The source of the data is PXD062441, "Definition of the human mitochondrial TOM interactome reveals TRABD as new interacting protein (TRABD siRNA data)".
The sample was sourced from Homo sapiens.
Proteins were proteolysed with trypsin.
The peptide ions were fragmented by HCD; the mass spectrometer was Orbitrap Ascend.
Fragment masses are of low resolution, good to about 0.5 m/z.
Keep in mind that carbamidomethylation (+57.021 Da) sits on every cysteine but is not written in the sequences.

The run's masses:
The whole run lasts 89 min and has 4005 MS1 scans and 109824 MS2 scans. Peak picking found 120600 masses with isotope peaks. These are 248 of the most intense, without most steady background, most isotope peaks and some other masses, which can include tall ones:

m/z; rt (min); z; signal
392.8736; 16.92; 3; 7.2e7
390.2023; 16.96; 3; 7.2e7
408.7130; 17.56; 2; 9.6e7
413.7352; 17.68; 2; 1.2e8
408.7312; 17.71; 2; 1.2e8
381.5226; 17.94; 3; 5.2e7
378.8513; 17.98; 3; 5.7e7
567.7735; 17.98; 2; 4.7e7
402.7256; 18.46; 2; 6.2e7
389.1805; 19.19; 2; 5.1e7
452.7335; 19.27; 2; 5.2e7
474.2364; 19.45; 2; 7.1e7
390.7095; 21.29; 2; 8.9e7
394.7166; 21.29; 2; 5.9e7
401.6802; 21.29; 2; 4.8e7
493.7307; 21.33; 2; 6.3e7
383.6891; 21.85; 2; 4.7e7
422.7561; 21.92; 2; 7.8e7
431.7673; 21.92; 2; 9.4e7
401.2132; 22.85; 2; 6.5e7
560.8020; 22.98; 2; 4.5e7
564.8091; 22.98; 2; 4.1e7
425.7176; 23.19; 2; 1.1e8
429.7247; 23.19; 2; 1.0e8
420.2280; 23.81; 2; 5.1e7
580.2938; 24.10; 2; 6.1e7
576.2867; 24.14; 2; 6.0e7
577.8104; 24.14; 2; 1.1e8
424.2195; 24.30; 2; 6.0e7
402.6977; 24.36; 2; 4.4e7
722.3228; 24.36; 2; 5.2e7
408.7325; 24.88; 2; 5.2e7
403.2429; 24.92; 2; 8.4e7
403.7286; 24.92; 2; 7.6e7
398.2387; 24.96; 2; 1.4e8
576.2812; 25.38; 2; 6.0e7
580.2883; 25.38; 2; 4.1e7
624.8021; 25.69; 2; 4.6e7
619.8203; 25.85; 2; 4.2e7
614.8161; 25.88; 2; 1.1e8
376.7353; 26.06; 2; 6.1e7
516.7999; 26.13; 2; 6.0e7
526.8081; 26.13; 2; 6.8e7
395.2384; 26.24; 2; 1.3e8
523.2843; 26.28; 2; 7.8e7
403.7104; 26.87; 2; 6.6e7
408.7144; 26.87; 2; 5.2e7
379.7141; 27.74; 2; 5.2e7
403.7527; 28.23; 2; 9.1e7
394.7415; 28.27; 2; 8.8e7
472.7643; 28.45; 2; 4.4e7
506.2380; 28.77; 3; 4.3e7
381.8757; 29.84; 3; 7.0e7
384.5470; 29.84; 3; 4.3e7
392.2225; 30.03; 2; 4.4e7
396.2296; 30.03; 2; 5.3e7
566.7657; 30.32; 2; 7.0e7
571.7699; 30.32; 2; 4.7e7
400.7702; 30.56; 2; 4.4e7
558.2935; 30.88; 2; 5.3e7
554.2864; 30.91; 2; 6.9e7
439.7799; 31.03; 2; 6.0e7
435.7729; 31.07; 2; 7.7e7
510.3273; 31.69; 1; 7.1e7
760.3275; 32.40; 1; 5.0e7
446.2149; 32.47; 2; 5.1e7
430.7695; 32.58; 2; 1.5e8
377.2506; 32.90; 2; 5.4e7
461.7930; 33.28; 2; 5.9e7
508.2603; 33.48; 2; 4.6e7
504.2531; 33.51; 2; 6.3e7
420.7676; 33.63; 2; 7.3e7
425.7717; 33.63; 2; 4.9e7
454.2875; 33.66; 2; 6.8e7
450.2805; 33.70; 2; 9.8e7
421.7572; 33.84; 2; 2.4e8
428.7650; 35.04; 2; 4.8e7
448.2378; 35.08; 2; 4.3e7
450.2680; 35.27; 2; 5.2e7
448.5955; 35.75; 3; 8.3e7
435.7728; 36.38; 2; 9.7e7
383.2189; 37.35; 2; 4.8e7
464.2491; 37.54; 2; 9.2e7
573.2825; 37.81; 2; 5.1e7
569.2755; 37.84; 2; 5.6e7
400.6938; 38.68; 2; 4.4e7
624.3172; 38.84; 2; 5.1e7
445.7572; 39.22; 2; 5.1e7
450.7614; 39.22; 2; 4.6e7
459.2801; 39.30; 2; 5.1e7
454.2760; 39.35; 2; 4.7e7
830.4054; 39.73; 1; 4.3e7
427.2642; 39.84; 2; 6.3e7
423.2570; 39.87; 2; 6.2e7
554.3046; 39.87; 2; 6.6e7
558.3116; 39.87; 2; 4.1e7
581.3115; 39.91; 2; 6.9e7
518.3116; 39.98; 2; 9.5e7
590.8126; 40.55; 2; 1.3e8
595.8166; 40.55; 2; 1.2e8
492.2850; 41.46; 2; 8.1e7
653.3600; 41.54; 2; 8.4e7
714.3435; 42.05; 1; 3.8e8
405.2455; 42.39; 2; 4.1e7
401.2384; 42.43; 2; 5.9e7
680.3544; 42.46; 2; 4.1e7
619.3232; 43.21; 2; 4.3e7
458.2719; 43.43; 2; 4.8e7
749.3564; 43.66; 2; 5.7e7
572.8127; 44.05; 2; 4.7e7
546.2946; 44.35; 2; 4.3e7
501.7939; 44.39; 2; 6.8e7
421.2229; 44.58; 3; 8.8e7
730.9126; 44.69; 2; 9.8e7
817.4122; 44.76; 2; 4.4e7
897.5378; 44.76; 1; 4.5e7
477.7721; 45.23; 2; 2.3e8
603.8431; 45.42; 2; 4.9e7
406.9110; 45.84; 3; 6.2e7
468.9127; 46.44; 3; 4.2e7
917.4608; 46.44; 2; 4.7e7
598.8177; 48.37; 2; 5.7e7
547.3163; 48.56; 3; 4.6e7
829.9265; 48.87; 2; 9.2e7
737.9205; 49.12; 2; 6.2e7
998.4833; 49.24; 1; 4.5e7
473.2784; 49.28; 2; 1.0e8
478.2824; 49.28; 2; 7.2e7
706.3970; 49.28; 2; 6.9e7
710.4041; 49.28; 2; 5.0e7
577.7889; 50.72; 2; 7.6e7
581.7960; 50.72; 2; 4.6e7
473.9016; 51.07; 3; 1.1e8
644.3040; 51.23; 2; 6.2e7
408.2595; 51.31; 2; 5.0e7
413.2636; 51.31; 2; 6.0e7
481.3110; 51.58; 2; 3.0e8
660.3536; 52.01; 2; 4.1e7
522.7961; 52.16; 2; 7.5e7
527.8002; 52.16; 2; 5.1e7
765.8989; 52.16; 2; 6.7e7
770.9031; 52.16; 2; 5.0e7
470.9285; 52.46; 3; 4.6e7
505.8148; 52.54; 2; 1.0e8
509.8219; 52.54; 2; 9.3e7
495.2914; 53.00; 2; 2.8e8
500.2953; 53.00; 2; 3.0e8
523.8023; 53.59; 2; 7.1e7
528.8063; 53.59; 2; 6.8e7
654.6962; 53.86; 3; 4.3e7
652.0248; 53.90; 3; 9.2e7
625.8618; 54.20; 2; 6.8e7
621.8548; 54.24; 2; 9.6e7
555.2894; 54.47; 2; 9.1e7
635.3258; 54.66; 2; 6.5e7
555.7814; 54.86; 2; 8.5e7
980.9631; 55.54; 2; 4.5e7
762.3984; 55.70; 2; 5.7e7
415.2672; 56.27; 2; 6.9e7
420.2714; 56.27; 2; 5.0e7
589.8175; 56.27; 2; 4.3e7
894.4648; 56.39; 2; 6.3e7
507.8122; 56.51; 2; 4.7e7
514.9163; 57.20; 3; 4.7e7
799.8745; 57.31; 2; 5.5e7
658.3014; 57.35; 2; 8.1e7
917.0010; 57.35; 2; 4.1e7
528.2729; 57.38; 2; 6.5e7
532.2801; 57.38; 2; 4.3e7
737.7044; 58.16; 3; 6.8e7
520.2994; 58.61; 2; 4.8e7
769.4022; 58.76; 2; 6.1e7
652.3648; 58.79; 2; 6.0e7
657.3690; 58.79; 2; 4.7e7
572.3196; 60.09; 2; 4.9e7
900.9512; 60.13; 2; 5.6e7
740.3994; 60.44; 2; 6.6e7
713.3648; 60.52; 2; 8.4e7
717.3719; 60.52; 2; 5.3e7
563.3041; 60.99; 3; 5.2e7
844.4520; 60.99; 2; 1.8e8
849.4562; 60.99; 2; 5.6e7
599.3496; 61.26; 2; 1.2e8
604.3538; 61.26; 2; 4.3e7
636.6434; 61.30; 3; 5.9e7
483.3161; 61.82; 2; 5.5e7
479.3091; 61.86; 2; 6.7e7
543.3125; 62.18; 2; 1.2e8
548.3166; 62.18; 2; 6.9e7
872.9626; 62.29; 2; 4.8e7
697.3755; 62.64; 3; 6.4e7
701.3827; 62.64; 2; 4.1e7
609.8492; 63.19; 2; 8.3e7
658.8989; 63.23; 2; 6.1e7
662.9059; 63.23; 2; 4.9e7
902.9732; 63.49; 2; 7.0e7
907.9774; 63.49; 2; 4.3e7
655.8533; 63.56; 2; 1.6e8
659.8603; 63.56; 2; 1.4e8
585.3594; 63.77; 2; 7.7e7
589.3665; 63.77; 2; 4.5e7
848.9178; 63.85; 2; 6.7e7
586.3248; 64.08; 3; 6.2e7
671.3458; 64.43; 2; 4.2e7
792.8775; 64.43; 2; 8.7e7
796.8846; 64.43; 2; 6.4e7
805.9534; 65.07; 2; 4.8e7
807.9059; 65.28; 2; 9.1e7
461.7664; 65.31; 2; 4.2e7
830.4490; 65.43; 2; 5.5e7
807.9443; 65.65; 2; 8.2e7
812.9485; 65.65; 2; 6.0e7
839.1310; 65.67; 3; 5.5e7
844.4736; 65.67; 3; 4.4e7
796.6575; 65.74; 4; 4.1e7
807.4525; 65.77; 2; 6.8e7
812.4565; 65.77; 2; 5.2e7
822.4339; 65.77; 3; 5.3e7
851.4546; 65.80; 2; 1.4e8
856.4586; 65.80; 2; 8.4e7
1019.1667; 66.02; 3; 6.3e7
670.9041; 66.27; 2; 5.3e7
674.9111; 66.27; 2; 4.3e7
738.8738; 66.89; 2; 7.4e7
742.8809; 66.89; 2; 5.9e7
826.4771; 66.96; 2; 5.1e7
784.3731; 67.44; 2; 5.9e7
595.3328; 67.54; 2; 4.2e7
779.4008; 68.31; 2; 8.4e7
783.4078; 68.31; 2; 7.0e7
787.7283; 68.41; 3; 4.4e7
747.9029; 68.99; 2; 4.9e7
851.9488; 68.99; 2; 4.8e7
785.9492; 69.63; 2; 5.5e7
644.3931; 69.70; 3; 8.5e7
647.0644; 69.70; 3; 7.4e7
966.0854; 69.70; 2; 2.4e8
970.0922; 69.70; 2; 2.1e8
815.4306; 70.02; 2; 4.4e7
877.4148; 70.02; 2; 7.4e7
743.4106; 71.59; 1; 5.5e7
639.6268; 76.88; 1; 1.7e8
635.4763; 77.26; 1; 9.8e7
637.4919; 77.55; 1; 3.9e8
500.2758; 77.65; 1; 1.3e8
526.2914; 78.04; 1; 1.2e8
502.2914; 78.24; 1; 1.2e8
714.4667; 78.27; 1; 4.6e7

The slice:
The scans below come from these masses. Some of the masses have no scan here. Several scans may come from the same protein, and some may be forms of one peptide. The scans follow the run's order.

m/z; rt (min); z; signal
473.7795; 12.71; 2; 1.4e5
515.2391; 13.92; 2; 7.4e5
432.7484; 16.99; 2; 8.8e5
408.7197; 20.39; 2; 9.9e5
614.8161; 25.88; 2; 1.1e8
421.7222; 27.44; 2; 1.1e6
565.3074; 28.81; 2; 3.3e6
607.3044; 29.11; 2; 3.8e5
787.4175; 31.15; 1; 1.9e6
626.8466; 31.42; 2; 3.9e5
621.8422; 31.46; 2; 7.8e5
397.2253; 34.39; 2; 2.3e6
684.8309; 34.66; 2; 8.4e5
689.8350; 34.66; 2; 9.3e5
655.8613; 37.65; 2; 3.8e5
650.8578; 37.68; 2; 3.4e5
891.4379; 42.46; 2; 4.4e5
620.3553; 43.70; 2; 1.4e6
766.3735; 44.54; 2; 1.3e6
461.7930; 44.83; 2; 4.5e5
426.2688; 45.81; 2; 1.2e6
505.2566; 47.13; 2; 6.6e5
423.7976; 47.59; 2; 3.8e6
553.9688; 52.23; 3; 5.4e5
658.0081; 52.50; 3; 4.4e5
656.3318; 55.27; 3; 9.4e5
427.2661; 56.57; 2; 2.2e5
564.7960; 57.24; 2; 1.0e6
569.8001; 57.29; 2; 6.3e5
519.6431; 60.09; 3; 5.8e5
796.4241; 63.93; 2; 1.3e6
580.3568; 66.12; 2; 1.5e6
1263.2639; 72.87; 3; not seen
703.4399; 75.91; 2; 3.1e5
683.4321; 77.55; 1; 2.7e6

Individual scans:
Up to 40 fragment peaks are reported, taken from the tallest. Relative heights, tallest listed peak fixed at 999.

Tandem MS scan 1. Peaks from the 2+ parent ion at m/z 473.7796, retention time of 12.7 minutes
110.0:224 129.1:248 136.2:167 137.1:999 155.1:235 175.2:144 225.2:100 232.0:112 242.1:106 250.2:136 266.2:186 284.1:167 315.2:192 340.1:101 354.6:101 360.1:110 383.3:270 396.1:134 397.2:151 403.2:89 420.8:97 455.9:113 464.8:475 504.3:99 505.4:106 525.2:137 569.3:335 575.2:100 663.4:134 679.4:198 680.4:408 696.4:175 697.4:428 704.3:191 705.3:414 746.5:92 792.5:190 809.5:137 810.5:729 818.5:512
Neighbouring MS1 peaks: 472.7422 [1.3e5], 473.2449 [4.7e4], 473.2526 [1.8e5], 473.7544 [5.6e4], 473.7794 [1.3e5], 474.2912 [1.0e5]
Likeliest peptide: K[+8.0142]LQGEVEK[+8.0142]
Posterior probability: 0.99
Fragment annotation: y1 (155.1), y2 (284.1), y3 (383.3), y5 (569.3), y6 (697.4), y7 (810.5), b2 (250.2), b6 (663.4), b7 (792.5), y1-H2O (137.1), y2-H2O (266.2), y6-H2O (679.4), y6-NH3 (680.4), p-H2O++ (464.8)

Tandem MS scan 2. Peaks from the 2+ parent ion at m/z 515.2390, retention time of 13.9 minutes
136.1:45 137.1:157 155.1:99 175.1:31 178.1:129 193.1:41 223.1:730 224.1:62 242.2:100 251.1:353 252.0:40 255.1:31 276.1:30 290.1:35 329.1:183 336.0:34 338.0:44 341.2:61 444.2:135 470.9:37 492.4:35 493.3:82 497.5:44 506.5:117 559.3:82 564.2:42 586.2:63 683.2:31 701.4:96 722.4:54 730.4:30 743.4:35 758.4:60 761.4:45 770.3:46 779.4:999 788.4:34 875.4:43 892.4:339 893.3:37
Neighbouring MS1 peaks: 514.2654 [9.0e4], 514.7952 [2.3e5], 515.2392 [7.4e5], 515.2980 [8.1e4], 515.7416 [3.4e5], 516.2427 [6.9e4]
Likeliest peptide: HIGYDDSSK[+8.0142]
Posterior probability: 0.99
Fragment annotation: y1 (155.1), y2 (242.2), y3 (329.1), y4 (444.2), y5 (559.3), y6 (722.4), y7 (779.4), y8 (892.4), b2 (251.1), b5 (586.2), b6 (701.4), b7 (788.4), y1-H2O (137.1), y7-H2O (761.4), b3-H2O (290.1), b6-H2O (683.2), b7-H2O (770.3), a2 (223.1), p-H2O++ (506.5), imm. Y (136.1), y8 13C (893.3)

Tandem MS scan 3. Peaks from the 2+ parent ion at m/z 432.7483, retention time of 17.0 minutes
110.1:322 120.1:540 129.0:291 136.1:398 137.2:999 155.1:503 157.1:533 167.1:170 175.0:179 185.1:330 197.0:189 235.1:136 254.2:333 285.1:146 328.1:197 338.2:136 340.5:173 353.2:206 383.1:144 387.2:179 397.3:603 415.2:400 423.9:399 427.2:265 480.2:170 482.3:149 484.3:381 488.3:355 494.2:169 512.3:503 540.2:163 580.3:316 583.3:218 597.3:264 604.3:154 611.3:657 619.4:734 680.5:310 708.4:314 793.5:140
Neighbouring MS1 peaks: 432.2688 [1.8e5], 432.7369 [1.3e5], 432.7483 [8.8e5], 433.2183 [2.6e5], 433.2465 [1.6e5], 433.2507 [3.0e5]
Likeliest peptide: LAPAEEVK[+8.0142]
Posterior probability: 0.99
Fragment annotation: y1 (155.1), y3 (383.1), y4 (512.3), y5 (583.3), y6 (680.5), b2 (185.1), b4 (353.2), b5 (482.3), b6 (611.3), y1-H2O (137.2), y4-H2O (494.2), b2-H2O (167.1), a2 (157.1), y2 or a3 (254.2), p-H2O++ (423.9)

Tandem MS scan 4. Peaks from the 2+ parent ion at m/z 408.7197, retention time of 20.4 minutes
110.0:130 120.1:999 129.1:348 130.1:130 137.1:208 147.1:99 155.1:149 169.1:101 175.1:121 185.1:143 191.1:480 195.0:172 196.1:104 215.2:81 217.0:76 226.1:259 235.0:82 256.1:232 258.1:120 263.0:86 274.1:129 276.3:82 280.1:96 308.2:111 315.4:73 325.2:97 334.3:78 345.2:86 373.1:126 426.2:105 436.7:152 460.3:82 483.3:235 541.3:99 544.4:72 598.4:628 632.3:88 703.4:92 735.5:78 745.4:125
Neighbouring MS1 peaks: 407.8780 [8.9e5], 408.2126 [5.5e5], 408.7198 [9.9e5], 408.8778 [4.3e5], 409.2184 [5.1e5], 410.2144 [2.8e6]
Likeliest peptide: AFDSAVAK[+8.0142]
Posterior probability: 0.99
Fragment annotation: y1 (155.1), y2 (226.1), y3 (325.2), y5 (483.3), y6 (598.4), y7 (745.4), b3 (334.3), y1-H2O (137.1), a2 (191.1), imm. F (120.1)

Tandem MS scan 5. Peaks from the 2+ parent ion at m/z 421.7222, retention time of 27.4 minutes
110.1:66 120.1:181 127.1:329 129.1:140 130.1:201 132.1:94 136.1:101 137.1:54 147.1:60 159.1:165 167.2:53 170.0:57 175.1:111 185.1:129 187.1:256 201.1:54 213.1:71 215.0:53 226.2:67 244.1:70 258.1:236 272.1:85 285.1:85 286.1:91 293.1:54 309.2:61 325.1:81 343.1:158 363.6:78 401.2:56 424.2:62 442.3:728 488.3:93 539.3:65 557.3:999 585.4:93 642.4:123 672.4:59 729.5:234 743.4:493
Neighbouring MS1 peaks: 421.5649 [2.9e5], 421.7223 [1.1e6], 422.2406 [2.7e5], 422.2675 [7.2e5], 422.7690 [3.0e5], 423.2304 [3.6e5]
Likeliest peptide: VWDVGTR[+10.0083]
Posterior probability: 0.99
Fragment annotation: y1 (185.1), y3 (343.1), y4 (442.3), y5 (557.3), y6 (743.4), b3 (401.2), y1-H2O (167.2), y3-H2O (325.1), y4-H2O (424.2), a2 (258.1), y2 or b2 (286.1), imm. W (159.1)

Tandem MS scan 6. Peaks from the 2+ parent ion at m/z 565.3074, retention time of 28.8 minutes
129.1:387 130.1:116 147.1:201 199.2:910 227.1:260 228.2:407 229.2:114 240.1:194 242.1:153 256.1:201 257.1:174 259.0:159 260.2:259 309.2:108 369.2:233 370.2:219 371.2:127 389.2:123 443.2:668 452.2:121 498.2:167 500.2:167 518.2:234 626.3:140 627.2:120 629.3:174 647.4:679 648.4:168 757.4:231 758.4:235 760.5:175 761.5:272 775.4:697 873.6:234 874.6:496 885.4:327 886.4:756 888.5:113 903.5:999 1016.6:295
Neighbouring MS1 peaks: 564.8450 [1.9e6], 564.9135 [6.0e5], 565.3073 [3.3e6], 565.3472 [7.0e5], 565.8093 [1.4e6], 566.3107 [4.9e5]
Likeliest peptide: LLQQEEEIK
Posterior probability: 0.90
Fragment annotation: y1 (147.1), y2 (260.2), y3 (389.2), y4 (518.2), y5 (647.4), y6 (775.4), y7 (903.5), y7++ (452.2), y8 (1016.6), b2 (227.1), y1-H2O (129.1), y5-H2O (629.3), y6-H2O (757.4), y6-NH3 (758.4), y7-NH3 (886.4), a2 (199.2), y5 13C (648.4)

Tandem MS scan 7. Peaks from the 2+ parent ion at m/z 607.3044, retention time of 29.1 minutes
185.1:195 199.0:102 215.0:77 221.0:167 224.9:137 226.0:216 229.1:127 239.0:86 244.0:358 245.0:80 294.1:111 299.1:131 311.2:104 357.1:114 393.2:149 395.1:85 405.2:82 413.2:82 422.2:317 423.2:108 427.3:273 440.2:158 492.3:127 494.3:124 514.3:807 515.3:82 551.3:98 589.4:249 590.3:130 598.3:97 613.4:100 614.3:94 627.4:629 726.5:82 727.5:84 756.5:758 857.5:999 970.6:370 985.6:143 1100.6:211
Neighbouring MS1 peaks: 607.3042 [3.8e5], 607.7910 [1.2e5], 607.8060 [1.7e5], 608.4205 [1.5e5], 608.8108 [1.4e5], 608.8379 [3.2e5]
Likeliest peptide: ENLTELSGGQR[+10.0083]
Posterior probability: 0.99
Fragment annotation: y1 (185.1), y4 (427.3), y5 (514.3), y6 (627.4), y7 (756.5), y8 (857.5), y9 (970.6), b2 (244.0), b3 (357.1), b2-H2O (226.0), b4-H2O (440.2), p-H2O++ (598.3), y5 13C (515.3)

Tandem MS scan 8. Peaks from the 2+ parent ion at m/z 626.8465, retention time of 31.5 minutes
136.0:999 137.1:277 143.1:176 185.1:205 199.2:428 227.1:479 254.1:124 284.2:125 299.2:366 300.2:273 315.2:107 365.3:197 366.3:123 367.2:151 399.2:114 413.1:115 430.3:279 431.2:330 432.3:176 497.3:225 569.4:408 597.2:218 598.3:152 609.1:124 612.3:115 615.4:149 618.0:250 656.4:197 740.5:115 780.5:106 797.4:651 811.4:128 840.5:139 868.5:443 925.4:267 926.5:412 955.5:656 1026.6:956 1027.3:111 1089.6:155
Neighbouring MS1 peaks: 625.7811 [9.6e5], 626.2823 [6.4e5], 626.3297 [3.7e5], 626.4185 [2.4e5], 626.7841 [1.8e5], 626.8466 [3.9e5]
Likeliest peptide: LLASAGQDNVVR[+10.0083]
Posterior probability: 0.99
Fragment annotation: y1 (185.1), y2 (284.2), y4 (497.3), y5 (612.3), y6 (740.5), y7 (797.4), y7++ (399.2), y8 (868.5), y9 (955.5), y10 (1026.6), b2 (227.1), y3-H2O (365.3), b4-H2O (367.2), a2 (199.2), p-H2O++ (618.0)

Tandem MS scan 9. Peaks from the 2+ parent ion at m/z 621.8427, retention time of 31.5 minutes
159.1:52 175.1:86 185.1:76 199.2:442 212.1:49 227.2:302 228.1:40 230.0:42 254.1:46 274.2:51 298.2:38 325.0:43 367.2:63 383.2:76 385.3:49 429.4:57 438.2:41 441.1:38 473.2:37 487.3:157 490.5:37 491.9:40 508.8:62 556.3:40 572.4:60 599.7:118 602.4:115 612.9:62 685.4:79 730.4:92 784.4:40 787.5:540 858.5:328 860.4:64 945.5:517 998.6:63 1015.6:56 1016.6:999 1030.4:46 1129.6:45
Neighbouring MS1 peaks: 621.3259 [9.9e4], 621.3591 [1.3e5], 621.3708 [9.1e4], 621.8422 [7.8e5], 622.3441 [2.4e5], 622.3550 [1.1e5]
Compared with scan 8, this peptide measures about 10.01 Da lighter. Recurring here: that scan's b2. Shifted by that mass: scan 8's y1 to 175.1, y2 to 274.2, y4 to 487.3, y5 to 602.4, y6 to 730.4.
Likeliest peptide: LLASAGQDNVVR
Posterior probability: 0.99
Fragment annotation: y1 (175.1), y2 (274.2), y4 (487.3), y5 (602.4), y6 (730.4), y7 (787.5), y8 (858.5), y9 (945.5), y10 (1016.6), y10++ (508.8), y11 (1129.6), b2 (227.2), b3 (298.2), b4 (385.3), y10-H2O (998.6), b4-H2O (367.2), b5-H2O (438.2), a2 (199.2), p-H2O++ (612.9)

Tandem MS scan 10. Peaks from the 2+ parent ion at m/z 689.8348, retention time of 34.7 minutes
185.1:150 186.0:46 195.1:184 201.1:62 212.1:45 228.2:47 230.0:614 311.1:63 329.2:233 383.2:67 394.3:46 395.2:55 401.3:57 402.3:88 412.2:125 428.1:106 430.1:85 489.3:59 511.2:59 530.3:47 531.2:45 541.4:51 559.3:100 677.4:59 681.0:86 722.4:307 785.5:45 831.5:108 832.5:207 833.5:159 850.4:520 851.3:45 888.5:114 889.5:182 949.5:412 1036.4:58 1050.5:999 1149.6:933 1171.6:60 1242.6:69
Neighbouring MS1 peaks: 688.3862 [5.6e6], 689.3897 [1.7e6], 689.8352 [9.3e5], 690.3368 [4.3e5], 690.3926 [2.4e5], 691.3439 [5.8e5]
Likeliest peptide: TQVTVQYMQDR[+10.0083]
Posterior probability: 0.99
Fragment annotation: y1 (185.1), y3 (428.1), y4 (559.3), y5 (722.4), y6 (850.4), y7 (949.5), y8 (1050.5), y9 (1149.6), b2 (230.0), b3 (329.2), b4 (430.1), b2-H2O (212.1), b3-H2O (311.1), b4-H2O (412.2), b5-H2O (511.2), a4 (402.3), p-H2O++ (681.0), y6 13C (851.3)

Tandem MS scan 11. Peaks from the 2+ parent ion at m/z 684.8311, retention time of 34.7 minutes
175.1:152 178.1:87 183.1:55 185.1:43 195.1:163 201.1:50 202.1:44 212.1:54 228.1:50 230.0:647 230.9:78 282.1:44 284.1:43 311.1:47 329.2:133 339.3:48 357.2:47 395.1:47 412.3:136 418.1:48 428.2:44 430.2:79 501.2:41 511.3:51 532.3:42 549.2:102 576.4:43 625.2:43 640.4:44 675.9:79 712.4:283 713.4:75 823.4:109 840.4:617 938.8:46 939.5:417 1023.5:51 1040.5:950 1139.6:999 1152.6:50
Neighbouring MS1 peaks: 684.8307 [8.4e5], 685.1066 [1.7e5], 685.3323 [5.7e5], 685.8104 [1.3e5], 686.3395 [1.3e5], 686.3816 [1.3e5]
Against scan 10, this peptide measures about 10.01 Da lighter. Shared peaks include that scan's b2, b3 and b4. Moved by the same mass: scan 10's y1 to 175.1, y3 to 418.1, y4 to 549.2, y5 to 712.4, y6 to 840.4.
Likeliest peptide: TQVTVQYMQDR
Posterior probability: 0.99
Fragment annotation: y1 (175.1), y3 (418.1), y4 (549.2), y5 (712.4), y6 (840.4), y7 (939.5), y8 (1040.5), y9 (1139.6), b2 (230.0), b3 (329.2), b4 (430.2), y4-NH3 (532.3), y6-NH3 (823.4), y8-NH3 (1023.5), b2-H2O (212.1), b3-H2O (311.1), b4-H2O (412.3), b5-H2O (511.3), b6-NH3 (640.4), a5 (501.2), p-H2O++ (675.9), y5 13C (713.4)

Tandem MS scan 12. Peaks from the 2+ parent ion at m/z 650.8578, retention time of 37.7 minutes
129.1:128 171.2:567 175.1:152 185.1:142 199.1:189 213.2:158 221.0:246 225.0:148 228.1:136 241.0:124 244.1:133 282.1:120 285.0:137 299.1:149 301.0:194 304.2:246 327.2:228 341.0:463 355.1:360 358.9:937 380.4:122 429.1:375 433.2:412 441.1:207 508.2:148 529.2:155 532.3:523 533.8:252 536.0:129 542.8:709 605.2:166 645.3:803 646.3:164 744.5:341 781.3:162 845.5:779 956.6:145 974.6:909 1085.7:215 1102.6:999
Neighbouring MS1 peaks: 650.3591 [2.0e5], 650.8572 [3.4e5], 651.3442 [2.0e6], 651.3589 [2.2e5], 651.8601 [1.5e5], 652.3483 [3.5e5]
Likeliest peptide: VVQETVLVEER
Posterior probability: 0.99
Fragment annotation: y1 (175.1), y2 (304.2), y3 (433.2), y4 (532.3), y5 (645.3), y6 (744.5), y7 (845.5), y8 (974.6), y9 (1102.6), b2 (199.1), b3 (327.2), y8-H2O (956.6), y9-NH3 (1085.7), a2 (171.2), y5 13C (646.3)

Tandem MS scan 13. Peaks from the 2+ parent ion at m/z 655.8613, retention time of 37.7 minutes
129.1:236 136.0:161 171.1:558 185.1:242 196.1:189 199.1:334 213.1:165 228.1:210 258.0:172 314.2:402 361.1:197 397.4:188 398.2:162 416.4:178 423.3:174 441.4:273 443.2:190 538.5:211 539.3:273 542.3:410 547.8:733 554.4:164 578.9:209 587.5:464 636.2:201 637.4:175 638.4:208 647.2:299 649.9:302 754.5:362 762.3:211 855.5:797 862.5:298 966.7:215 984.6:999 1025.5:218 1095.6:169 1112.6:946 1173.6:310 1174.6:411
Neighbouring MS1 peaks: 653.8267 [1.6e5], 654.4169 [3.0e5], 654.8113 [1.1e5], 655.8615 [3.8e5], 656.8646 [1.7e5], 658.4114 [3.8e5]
Relative to scan 12, this peptide measures about 10.01 Da heavier. The peaks in common include scan 12's b2. Shifted by that mass: that scan's y1 to 185.1, y2 to 314.2, y3 to 443.2, y4 to 542.3, y6 to 754.5.
Likeliest peptide: VVQETVLVEER[+10.0083]
Posterior probability: 0.99
Fragment annotation: y1 (185.1), y2 (314.2), y3 (443.2), y4 (542.3), y6 (754.5), y7 (855.5), y8 (984.6), y9 (1112.6), b2 (199.1), y9-NH3 (1095.6), b5-H2O (539.3), a2 (171.1), b6-H2O or y5-NH3 (638.4), p-H2O++ (647.2)

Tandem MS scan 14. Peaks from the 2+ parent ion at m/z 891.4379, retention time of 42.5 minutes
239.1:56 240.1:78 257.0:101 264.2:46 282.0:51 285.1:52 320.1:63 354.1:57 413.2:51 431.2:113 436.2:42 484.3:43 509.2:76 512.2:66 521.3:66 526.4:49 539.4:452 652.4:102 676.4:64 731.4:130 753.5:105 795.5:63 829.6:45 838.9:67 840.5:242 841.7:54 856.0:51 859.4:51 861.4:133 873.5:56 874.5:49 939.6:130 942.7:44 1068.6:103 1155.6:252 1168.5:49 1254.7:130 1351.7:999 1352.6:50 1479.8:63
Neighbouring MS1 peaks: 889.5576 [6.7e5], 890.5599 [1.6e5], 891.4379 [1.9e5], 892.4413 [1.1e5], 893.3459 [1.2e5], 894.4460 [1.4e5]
Likeliest peptide: SSQQPVSEVSTIPCPR[+10.0083]
Posterior probability: 0.99
Fragment annotation: y4 (539.4), y5 (652.4), y6 (753.5), y7 (840.5), y8 (939.6), y9 (1068.6), y10 (1155.6), y11 (1254.7), y12 (1351.7), y12++ (676.4), y13 (1479.8), b4 (431.2), b9 (942.7), y2-H2O (264.2), y4-H2O (521.3), y13-H2O++ (731.4), y14-H2O++ (795.5), b3-H2O (285.1), b4-H2O (413.2), y12 13C (1352.6)

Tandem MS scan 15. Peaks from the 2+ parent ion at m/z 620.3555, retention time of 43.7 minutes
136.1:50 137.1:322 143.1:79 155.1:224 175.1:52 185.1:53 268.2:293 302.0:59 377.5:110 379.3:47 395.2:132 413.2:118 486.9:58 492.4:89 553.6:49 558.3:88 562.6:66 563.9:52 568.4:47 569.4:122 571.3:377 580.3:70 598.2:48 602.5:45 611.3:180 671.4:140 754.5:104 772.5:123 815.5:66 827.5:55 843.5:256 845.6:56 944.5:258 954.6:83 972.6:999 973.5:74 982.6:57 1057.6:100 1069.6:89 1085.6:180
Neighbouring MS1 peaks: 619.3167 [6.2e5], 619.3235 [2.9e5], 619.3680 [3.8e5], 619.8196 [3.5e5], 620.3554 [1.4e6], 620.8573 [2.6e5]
Likeliest peptide: R[+10.0083]LDYITAEIK[+8.0142]
Posterior probability: 0.99
Fragment annotation: y1 (155.1), y2 (268.2), y5 (569.4), y7 (845.6), b3 (395.2), b4 (558.3), b5 (671.4), b6 (772.5), b7 (843.5), b8 (972.6), b8++ (486.9), b9 (1085.6), y1-H2O (137.1), y3-H2O (379.3), y7-H2O (827.5), b6-H2O (754.5), b8-H2O (954.6), a7 (815.5), a8 (944.5), a9 (1057.6), p-H2O++ (611.3), imm. Y (136.1), b8 13C (973.5)

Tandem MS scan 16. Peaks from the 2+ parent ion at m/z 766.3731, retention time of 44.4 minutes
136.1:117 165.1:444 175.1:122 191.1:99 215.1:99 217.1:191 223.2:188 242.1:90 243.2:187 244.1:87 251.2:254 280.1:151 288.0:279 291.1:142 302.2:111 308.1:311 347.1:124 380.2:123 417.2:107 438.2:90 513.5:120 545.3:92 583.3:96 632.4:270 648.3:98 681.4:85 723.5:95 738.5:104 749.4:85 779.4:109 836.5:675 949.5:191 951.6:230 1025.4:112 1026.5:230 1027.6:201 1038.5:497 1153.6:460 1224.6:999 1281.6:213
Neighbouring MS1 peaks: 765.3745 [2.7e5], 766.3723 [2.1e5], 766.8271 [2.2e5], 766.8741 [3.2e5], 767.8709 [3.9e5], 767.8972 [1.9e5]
Likeliest peptide: HLFGQPNSAYDFK[+8.0142]
Posterior probability: 0.80
Fragment annotation: y2 (302.2), y3 (417.2), y6 (738.5), y8 (949.5), y11 (1281.6), b2 (251.2), b5 (583.3), b3-H2O (380.2), a2 (223.2), imm. Y (136.1)

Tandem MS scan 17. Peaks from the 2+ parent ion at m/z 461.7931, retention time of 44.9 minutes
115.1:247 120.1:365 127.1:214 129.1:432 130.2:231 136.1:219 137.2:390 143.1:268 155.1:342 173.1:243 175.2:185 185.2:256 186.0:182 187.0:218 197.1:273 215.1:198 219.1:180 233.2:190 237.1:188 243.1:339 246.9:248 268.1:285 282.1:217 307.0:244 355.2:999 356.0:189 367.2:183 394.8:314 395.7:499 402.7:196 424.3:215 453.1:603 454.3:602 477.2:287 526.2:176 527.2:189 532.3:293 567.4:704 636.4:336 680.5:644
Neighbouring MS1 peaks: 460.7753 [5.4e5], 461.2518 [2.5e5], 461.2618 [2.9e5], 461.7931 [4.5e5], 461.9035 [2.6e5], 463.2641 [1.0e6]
Likeliest peptide: GGQLLVSLK[+8.0142]
Posterior probability: 0.99
Fragment annotation: y1 (155.1), y2 (268.1), y3 (355.2), y4 (454.3), y5 (567.4), y6 (680.5), b2 (115.1), b3 (243.1), y1-H2O (137.2), a3 (215.1), p-H2O++ (453.1)

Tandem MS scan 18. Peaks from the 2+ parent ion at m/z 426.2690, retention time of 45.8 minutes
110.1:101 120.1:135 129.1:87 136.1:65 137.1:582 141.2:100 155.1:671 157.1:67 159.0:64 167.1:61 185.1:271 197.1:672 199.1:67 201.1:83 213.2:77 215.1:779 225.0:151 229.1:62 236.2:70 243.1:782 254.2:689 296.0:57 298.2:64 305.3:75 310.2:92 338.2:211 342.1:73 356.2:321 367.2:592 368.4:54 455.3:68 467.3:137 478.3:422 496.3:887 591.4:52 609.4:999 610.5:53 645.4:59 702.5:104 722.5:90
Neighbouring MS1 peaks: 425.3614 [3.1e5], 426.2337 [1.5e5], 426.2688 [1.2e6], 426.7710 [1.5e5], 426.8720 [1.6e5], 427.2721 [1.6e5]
Likeliest peptide: ELLEIVK[+8.0142]
Posterior probability: 0.99
Fragment annotation: y1 (155.1), y2 (254.2), y3 (367.2), y4 (496.3), y5 (609.4), y5++ (305.3), y6 (722.5), b2 (243.1), b3 (356.2), y1-H2O (137.1), y2-H2O (236.2), y5-H2O (591.4), b2-H2O (225.0), b3-H2O (338.2), b4-H2O (467.3), a2 (215.1), y3 13C (368.4), y5 13C (610.5)

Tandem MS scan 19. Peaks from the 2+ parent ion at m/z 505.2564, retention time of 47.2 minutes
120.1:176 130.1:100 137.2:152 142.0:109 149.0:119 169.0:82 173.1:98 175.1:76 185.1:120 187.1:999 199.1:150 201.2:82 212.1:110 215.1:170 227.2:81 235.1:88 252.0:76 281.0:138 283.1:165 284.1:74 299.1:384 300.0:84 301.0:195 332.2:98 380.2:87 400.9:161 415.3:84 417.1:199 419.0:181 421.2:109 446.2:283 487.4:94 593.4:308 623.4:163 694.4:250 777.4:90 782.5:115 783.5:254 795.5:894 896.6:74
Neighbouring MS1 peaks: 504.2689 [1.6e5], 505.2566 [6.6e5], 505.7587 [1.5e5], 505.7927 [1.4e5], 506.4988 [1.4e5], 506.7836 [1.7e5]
Likeliest peptide: DVTTFFSGK[+8.0142]
Posterior probability: 0.99
Fragment annotation: y2 (212.1), y3 (299.1), y4 (446.2), y5 (593.4), y6 (694.4), y7 (795.5), b2 (215.1), b4 (417.1), y1-H2O (137.2), y7-H2O (777.4), a2 (187.1), imm. F (120.1)

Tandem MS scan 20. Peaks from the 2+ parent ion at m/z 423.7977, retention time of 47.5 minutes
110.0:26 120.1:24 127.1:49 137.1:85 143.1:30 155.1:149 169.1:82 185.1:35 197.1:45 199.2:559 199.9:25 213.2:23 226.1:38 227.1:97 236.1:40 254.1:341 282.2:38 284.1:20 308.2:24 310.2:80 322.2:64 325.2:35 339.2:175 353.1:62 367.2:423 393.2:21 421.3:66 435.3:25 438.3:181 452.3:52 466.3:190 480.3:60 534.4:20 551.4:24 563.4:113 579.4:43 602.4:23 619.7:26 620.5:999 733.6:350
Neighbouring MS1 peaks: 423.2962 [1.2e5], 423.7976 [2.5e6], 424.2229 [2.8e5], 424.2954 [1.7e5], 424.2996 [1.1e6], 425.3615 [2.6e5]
Likeliest peptide: LLGPVLVK[+8.0142]
Posterior probability: 0.99
Fragment annotation: y1 (155.1), y2 (254.1), y3 (367.2), y4 (466.3), y5 (563.4), y5++ (282.2), y6 (620.5), y7 (733.6), b2 (227.1), b3 (284.1), b5 (480.3), y1-H2O (137.1), y2-H2O (236.1), y6-H2O (602.4), a2 (199.2), a5 (452.3)

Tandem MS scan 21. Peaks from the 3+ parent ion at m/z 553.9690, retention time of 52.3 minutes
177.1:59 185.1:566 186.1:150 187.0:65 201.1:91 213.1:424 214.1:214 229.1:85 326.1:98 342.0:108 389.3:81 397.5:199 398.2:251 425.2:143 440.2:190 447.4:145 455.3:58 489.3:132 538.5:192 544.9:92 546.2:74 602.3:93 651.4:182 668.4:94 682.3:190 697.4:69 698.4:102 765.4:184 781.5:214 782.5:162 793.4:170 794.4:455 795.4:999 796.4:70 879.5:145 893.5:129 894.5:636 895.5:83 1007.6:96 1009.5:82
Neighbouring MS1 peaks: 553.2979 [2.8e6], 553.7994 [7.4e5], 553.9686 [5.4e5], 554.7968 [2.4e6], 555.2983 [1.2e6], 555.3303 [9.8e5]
Likeliest peptide: EVHGCVLDVLLLHR
Posterior probability: 0.95
Fragment annotation: y3 (425.2), y3++ (213.1), y4 (538.5), y5 (651.4), b2 (229.1), b6 (682.3), b6++ (342.0), b7 (795.4), b7++ (398.2), b9 (1009.5), b7-H2O++ (389.3), a2 (201.1), b7 13C (796.4)

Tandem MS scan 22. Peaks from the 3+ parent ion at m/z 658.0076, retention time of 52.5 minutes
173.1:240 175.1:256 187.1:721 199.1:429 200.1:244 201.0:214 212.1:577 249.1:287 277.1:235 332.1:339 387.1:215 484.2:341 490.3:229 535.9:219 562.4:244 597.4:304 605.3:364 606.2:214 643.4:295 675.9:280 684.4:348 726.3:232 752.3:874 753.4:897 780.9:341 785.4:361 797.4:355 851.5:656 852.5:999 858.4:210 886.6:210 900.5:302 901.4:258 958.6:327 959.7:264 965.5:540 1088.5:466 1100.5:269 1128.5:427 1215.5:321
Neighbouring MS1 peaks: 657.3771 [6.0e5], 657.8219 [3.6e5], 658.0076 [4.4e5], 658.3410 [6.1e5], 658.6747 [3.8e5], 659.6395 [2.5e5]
Likeliest peptide: EAPNPIHLTVDTSLQNGR[+10.0083]
Posterior probability: 0.99
Fragment annotation: y4 (484.2), y5 (597.4), y6 (684.4), y7 (785.4), y8 (900.5), y10 (1100.5), y12++ (675.9), y14++ (780.9), y16++ (886.6), b6-NH3 (605.3), a2 (173.1)

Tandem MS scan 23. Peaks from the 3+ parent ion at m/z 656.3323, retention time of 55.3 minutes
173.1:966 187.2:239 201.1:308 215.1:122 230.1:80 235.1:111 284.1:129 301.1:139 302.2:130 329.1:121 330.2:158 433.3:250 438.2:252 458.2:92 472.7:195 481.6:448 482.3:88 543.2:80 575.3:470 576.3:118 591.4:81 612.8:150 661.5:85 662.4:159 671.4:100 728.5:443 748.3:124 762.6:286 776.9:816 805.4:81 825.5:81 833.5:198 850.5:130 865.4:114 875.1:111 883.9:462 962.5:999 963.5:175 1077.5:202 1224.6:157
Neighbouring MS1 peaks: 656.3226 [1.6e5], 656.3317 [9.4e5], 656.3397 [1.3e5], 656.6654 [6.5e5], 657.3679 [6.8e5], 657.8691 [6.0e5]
Likeliest peptide: TVTLGGDVFDPHGTLSGGAR[+10.0083]
Posterior probability: 0.99
Fragment annotation: y7 (671.4), y8 (728.5), y9 (865.4), y9++ (433.3), y10 (962.5), y10++ (481.6), y11 (1077.5), y12 (1224.6), y12++ (612.8), y13++ (662.4), y15++ (748.3), y16++ (776.9), y17++ (833.5), y18++ (883.9), b2 (201.1), y18-H2O++ (875.1), b3-H2O (284.1), a2 (173.1), y10 13C (963.5)

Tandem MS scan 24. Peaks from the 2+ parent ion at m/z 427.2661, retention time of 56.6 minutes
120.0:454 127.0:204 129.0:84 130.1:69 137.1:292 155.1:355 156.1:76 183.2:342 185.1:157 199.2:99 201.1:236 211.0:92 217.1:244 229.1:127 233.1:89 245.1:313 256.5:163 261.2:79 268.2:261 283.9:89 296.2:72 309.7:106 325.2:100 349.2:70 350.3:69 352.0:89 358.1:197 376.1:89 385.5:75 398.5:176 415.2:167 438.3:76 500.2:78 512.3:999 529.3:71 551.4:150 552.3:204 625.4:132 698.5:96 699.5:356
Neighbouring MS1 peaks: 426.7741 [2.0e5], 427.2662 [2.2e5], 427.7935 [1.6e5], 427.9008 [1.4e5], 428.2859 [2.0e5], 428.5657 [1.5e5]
Likeliest peptide: EVIPFLK[+8.0142]
Posterior probability: 0.99
Fragment annotation: y1 (155.1), y2 (268.2), y3 (415.2), y4 (512.3), y5 (625.4), b2 (229.1), b6 (699.5), y1-H2O (137.1), b2-H2O (211.0), a2 (201.1), imm. F (120.0)

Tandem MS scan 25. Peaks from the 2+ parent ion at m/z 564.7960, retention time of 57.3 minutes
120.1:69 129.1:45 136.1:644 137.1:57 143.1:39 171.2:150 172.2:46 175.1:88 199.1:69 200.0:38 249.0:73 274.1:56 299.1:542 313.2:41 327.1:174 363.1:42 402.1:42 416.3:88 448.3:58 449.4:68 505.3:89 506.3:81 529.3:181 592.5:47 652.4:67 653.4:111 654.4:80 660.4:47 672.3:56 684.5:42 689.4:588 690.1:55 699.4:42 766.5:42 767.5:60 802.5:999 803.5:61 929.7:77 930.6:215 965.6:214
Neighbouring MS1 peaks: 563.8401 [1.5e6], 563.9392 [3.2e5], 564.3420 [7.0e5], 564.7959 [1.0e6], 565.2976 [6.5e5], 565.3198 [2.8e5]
Likeliest peptide: YYLCLQLR
Posterior probability: 0.99
Fragment annotation: y1 (175.1), y3 (416.3), y4 (529.3), y5 (689.4), y6 (802.5), y7 (965.6), b2 (327.1), y5-NH3 (672.3), a2 (299.1), y6 13C (803.5)

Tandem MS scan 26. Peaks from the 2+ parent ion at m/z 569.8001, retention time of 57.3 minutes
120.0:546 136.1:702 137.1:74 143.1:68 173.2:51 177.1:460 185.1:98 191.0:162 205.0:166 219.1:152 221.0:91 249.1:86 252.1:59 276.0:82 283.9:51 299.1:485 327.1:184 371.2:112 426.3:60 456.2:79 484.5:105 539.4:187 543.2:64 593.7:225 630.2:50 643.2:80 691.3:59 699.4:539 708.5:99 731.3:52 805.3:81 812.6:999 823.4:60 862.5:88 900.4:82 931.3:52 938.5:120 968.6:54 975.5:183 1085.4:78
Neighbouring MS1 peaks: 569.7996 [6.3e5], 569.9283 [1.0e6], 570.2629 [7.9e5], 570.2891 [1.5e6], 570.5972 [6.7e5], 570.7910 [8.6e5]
Relative to scan 25, the neutral mass is about 10.01 Da heavier. The peaks in common include scan 25's b2. Shifted by that mass: that scan's y1 to 185.1, y3 to 426.3, y4 to 539.4, y5 to 699.4, y6 to 812.6.
Likeliest peptide: YYLCLQLR[+10.0083]
Posterior probability: 0.99
Fragment annotation: y1 (185.1), y3 (426.3), y4 (539.4), y5 (699.4), y6 (812.6), y7 (975.5), b2 (327.1), b6-H2O (823.4), a2 (299.1)

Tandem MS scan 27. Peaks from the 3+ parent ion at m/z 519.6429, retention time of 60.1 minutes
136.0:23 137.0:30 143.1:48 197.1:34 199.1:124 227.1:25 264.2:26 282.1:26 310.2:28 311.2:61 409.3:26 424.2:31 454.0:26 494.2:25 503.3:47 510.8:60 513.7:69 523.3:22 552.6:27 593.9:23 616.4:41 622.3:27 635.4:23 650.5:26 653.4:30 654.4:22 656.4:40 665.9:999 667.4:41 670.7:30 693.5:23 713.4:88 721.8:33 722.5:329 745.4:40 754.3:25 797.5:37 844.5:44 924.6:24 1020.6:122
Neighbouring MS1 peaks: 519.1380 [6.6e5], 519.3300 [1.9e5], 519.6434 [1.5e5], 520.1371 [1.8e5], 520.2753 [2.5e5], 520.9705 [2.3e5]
Likeliest peptide: ILSGR[+10.0083]PPLGFLNPR[+10.0083]
Posterior probability: 0.99
Fragment annotation: y5 (656.4), y6 (713.4), y9 (1020.6), y9++ (510.8), y10++ (593.9), y11++ (622.3), y12++ (665.9), y13++ (722.5), b2 (227.1), b8 (844.5), y2-H2O (264.2), b6-H2O (616.4), a2 or y3++ (199.1)

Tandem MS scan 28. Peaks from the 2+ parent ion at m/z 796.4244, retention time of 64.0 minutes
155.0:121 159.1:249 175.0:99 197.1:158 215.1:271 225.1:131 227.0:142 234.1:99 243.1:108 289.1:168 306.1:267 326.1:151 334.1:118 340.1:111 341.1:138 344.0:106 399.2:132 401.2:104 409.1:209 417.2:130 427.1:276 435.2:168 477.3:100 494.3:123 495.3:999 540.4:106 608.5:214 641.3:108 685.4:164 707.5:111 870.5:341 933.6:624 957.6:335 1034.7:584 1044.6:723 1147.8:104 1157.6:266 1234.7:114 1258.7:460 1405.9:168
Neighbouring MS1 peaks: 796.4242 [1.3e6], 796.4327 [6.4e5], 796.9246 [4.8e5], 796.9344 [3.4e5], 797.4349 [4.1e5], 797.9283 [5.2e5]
Likeliest peptide: ELDSITPEVLPGWK[+8.0142]
Posterior probability: 0.99
Fragment annotation: y2 (341.1), y4 (495.3), y5 (608.5), y6 (707.5), y8 (933.6), y9 (1034.7), y10 (1147.8), y11 (1234.7), b2 (243.1), y4-H2O (477.3), b2-H2O (225.1), b3-H2O (340.1), b4-H2O (427.1), b5-H2O (540.4), b6-H2O (641.3), a2 (215.1), a4 (417.2), imm. W (159.1)

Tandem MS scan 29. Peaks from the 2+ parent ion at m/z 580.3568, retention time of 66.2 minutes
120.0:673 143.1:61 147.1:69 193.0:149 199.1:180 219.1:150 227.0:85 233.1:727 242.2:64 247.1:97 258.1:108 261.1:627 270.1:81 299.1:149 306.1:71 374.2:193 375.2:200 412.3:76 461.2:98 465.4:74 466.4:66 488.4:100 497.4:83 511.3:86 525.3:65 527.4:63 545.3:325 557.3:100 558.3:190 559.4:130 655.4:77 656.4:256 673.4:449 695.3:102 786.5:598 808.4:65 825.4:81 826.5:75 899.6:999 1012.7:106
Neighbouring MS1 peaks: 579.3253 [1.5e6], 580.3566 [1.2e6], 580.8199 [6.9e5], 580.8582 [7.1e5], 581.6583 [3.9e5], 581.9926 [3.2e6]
Likeliest peptide: FLLLQGLVEK
Posterior probability: 0.99
Fragment annotation: y1 (147.1), y3 (375.2), y4 (488.4), y5 (545.3), y6 (673.4), y7 (786.5), y8 (899.6), y9 (1012.7), b2 (261.1), b3 (374.2), y2-H2O (258.1), y5-H2O (527.4), y6-NH3 (656.4), a2 (233.1)

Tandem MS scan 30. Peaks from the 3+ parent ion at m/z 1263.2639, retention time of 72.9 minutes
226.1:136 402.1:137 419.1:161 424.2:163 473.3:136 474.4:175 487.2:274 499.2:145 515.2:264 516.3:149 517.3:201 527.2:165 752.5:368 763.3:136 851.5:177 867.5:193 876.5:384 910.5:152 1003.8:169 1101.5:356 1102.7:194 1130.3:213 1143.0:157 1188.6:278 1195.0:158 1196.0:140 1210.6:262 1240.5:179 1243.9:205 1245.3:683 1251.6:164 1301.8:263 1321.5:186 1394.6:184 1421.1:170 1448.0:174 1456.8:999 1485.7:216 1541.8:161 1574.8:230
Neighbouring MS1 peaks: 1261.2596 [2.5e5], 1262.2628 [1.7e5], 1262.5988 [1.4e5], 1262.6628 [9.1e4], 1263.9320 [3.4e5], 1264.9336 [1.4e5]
Likeliest peptide: VFDPSCGLPYYWNADTDLVSWLSPHDPNSVVTK[+8.0142]
Posterior probability: 0.90
Fragment annotation: y7 (752.5), y8 (867.5), y10 (1101.5), y11 (1188.6), y12 (1301.8), y14 (1574.8), y22++ (1245.3), y25++ (1456.8), y27++ (1541.8), b7 (763.3), b8 (876.5), b12 (1485.7), b21++ (1243.9), y10 13C (1102.7)

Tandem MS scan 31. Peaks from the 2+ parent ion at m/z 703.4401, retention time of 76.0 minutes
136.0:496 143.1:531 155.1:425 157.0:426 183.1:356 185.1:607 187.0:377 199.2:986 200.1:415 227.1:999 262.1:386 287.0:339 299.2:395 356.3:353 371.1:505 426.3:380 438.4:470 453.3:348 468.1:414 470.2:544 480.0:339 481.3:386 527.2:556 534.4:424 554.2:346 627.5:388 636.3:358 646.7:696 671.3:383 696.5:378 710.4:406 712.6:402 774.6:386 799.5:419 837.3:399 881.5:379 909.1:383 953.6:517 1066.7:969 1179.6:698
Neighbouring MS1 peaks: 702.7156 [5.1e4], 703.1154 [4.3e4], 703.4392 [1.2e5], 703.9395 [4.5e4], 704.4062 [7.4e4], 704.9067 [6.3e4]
Likeliest peptide: LLILEQLLDSIK[+8.0142]
Posterior probability: 0.99
Fragment annotation: y1 (155.1), y4 (470.2), y6 (696.5), y8 (953.6), y9 (1066.7), y10 (1179.6), b2 (227.1), b4 (453.3), b6 (710.4), a2 (199.2)

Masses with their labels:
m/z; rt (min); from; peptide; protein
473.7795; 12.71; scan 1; K[+8.0142]LQGEVEK[+8.0142]; PFDN6
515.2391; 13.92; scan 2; HIGYDDSSK[+8.0142]; MAT2A
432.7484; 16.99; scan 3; LAPAEEVK[+8.0142]; MNT
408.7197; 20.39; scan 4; AFDSAVAK[+8.0142]; IMMT
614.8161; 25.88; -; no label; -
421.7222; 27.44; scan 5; VWDVGTR[+10.0083]; SKIC8
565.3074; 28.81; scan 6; LLQQEEEIK; -
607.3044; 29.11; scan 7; ENLTELSGGQR[+10.0083]; SMC2
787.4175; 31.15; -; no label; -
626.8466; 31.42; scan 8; LLASAGQDNVVR[+10.0083]; WDR44
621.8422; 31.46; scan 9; LLASAGQDNVVR; WDR44
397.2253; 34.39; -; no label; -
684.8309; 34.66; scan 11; TQVTVQYMQDR; MAT2A
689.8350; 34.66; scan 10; TQVTVQYMQDR[+10.0083]; MAT2A
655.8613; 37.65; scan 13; VVQETVLVEER[+10.0083]; EPB41L3
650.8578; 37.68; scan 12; VVQETVLVEER; EPB41L3
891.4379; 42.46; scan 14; SSQQPVSEVSTIPCPR[+10.0083]; PCM1
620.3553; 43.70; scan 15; R[+10.0083]LDYITAEIK[+8.0142]; PFDN6
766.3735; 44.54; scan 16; HLFGQPNSAYDFK[+8.0142] (uncertain); SMC2, if the peptide is right
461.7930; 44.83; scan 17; GGQLLVSLK[+8.0142]; UTP15
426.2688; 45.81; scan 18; ELLEIVK[+8.0142]; MAT2A
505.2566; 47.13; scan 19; DVTTFFSGK[+8.0142]; ARFGAP1
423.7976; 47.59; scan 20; LLGPVLVK[+8.0142]; PFDN6
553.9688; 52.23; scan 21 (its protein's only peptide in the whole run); EVHGCVLDVLLLHR; TDRD6 (rests on one peptide)
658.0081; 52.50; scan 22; EAPNPIHLTVDTSLQNGR[+10.0083]; EIF3F
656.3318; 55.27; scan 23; TVTLGGDVFDPHGTLSGGAR[+10.0083]; SMC2
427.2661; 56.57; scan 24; EVIPFLK[+8.0142]; PCM1 (or a close relative)
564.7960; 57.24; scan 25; YYLCLQLR; EPB41L3 (or a close relative)
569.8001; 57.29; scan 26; YYLCLQLR[+10.0083]; EPB41L3 (or a close relative)
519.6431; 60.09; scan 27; ILSGR[+10.0083]PPLGFLNPR[+10.0083]; TPP1
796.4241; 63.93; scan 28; ELDSITPEVLPGWK[+8.0142]; IMMT
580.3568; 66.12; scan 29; FLLLQGLVEK; UTP15
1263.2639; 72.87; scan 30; VFDPSCGLPYYWNADTDLVSWLSPHDPNSVVTK[+8.0142]; PQBP1
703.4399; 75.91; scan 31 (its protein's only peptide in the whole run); LLILEQLLDSIK[+8.0142]; HEATR5A (rests on one peptide)
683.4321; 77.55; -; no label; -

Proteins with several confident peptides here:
- Scans 1, 15 and 20: 3 peptides of Prefoldin subunit 6 (PFDN6, O15212). These scans cover residues 8-15, 59-66 and 79-88 of its 129 residues.
- Scans 2, 10, 11 and 18: 3 peptides of S-adenosylmethionine synthase isoform type-2 (MAT2A, P31153). These scans cover residues 89-97, 182-192 and 344-350 of its 395 residues.
- Scans 4 and 28: 2 peptides of MICOS complex subunit MIC60 (IMMT, Q16891). These scans cover residues 372-385 and 444-451 of its 758 residues.
- Scans 7 and 23: 2 peptides of Structural maintenance of chromosomes protein 2 (SMC2, O95347). These scans cover residues 649-668 and 1080-1090 of its 1197 residues. Scan 16 may belong here too.
- Scans 12, 13, 25 and 26: 2 peptides of Band 4.1-like protein 3 (EPB41L3, Q9Y2J2). These scans cover residues 203-210 and 851-861 of its 1087 residues. 1 of the peptides could also come from a close relative.
- Scans 14 and 24: 2 peptides of Pericentriolar material 1 protein (PCM1, Q15154). These scans cover residues 1572-1587 and 1603-1609 of its 2024 residues. 1 of the peptides could also come from a close relative.
- Scans 17 and 29: 2 peptides of U3 small nucleolar RNA-associated protein 15 homolog (UTP15, Q8TED0). These scans cover residues 237-245 and 463-472 of its 518 residues.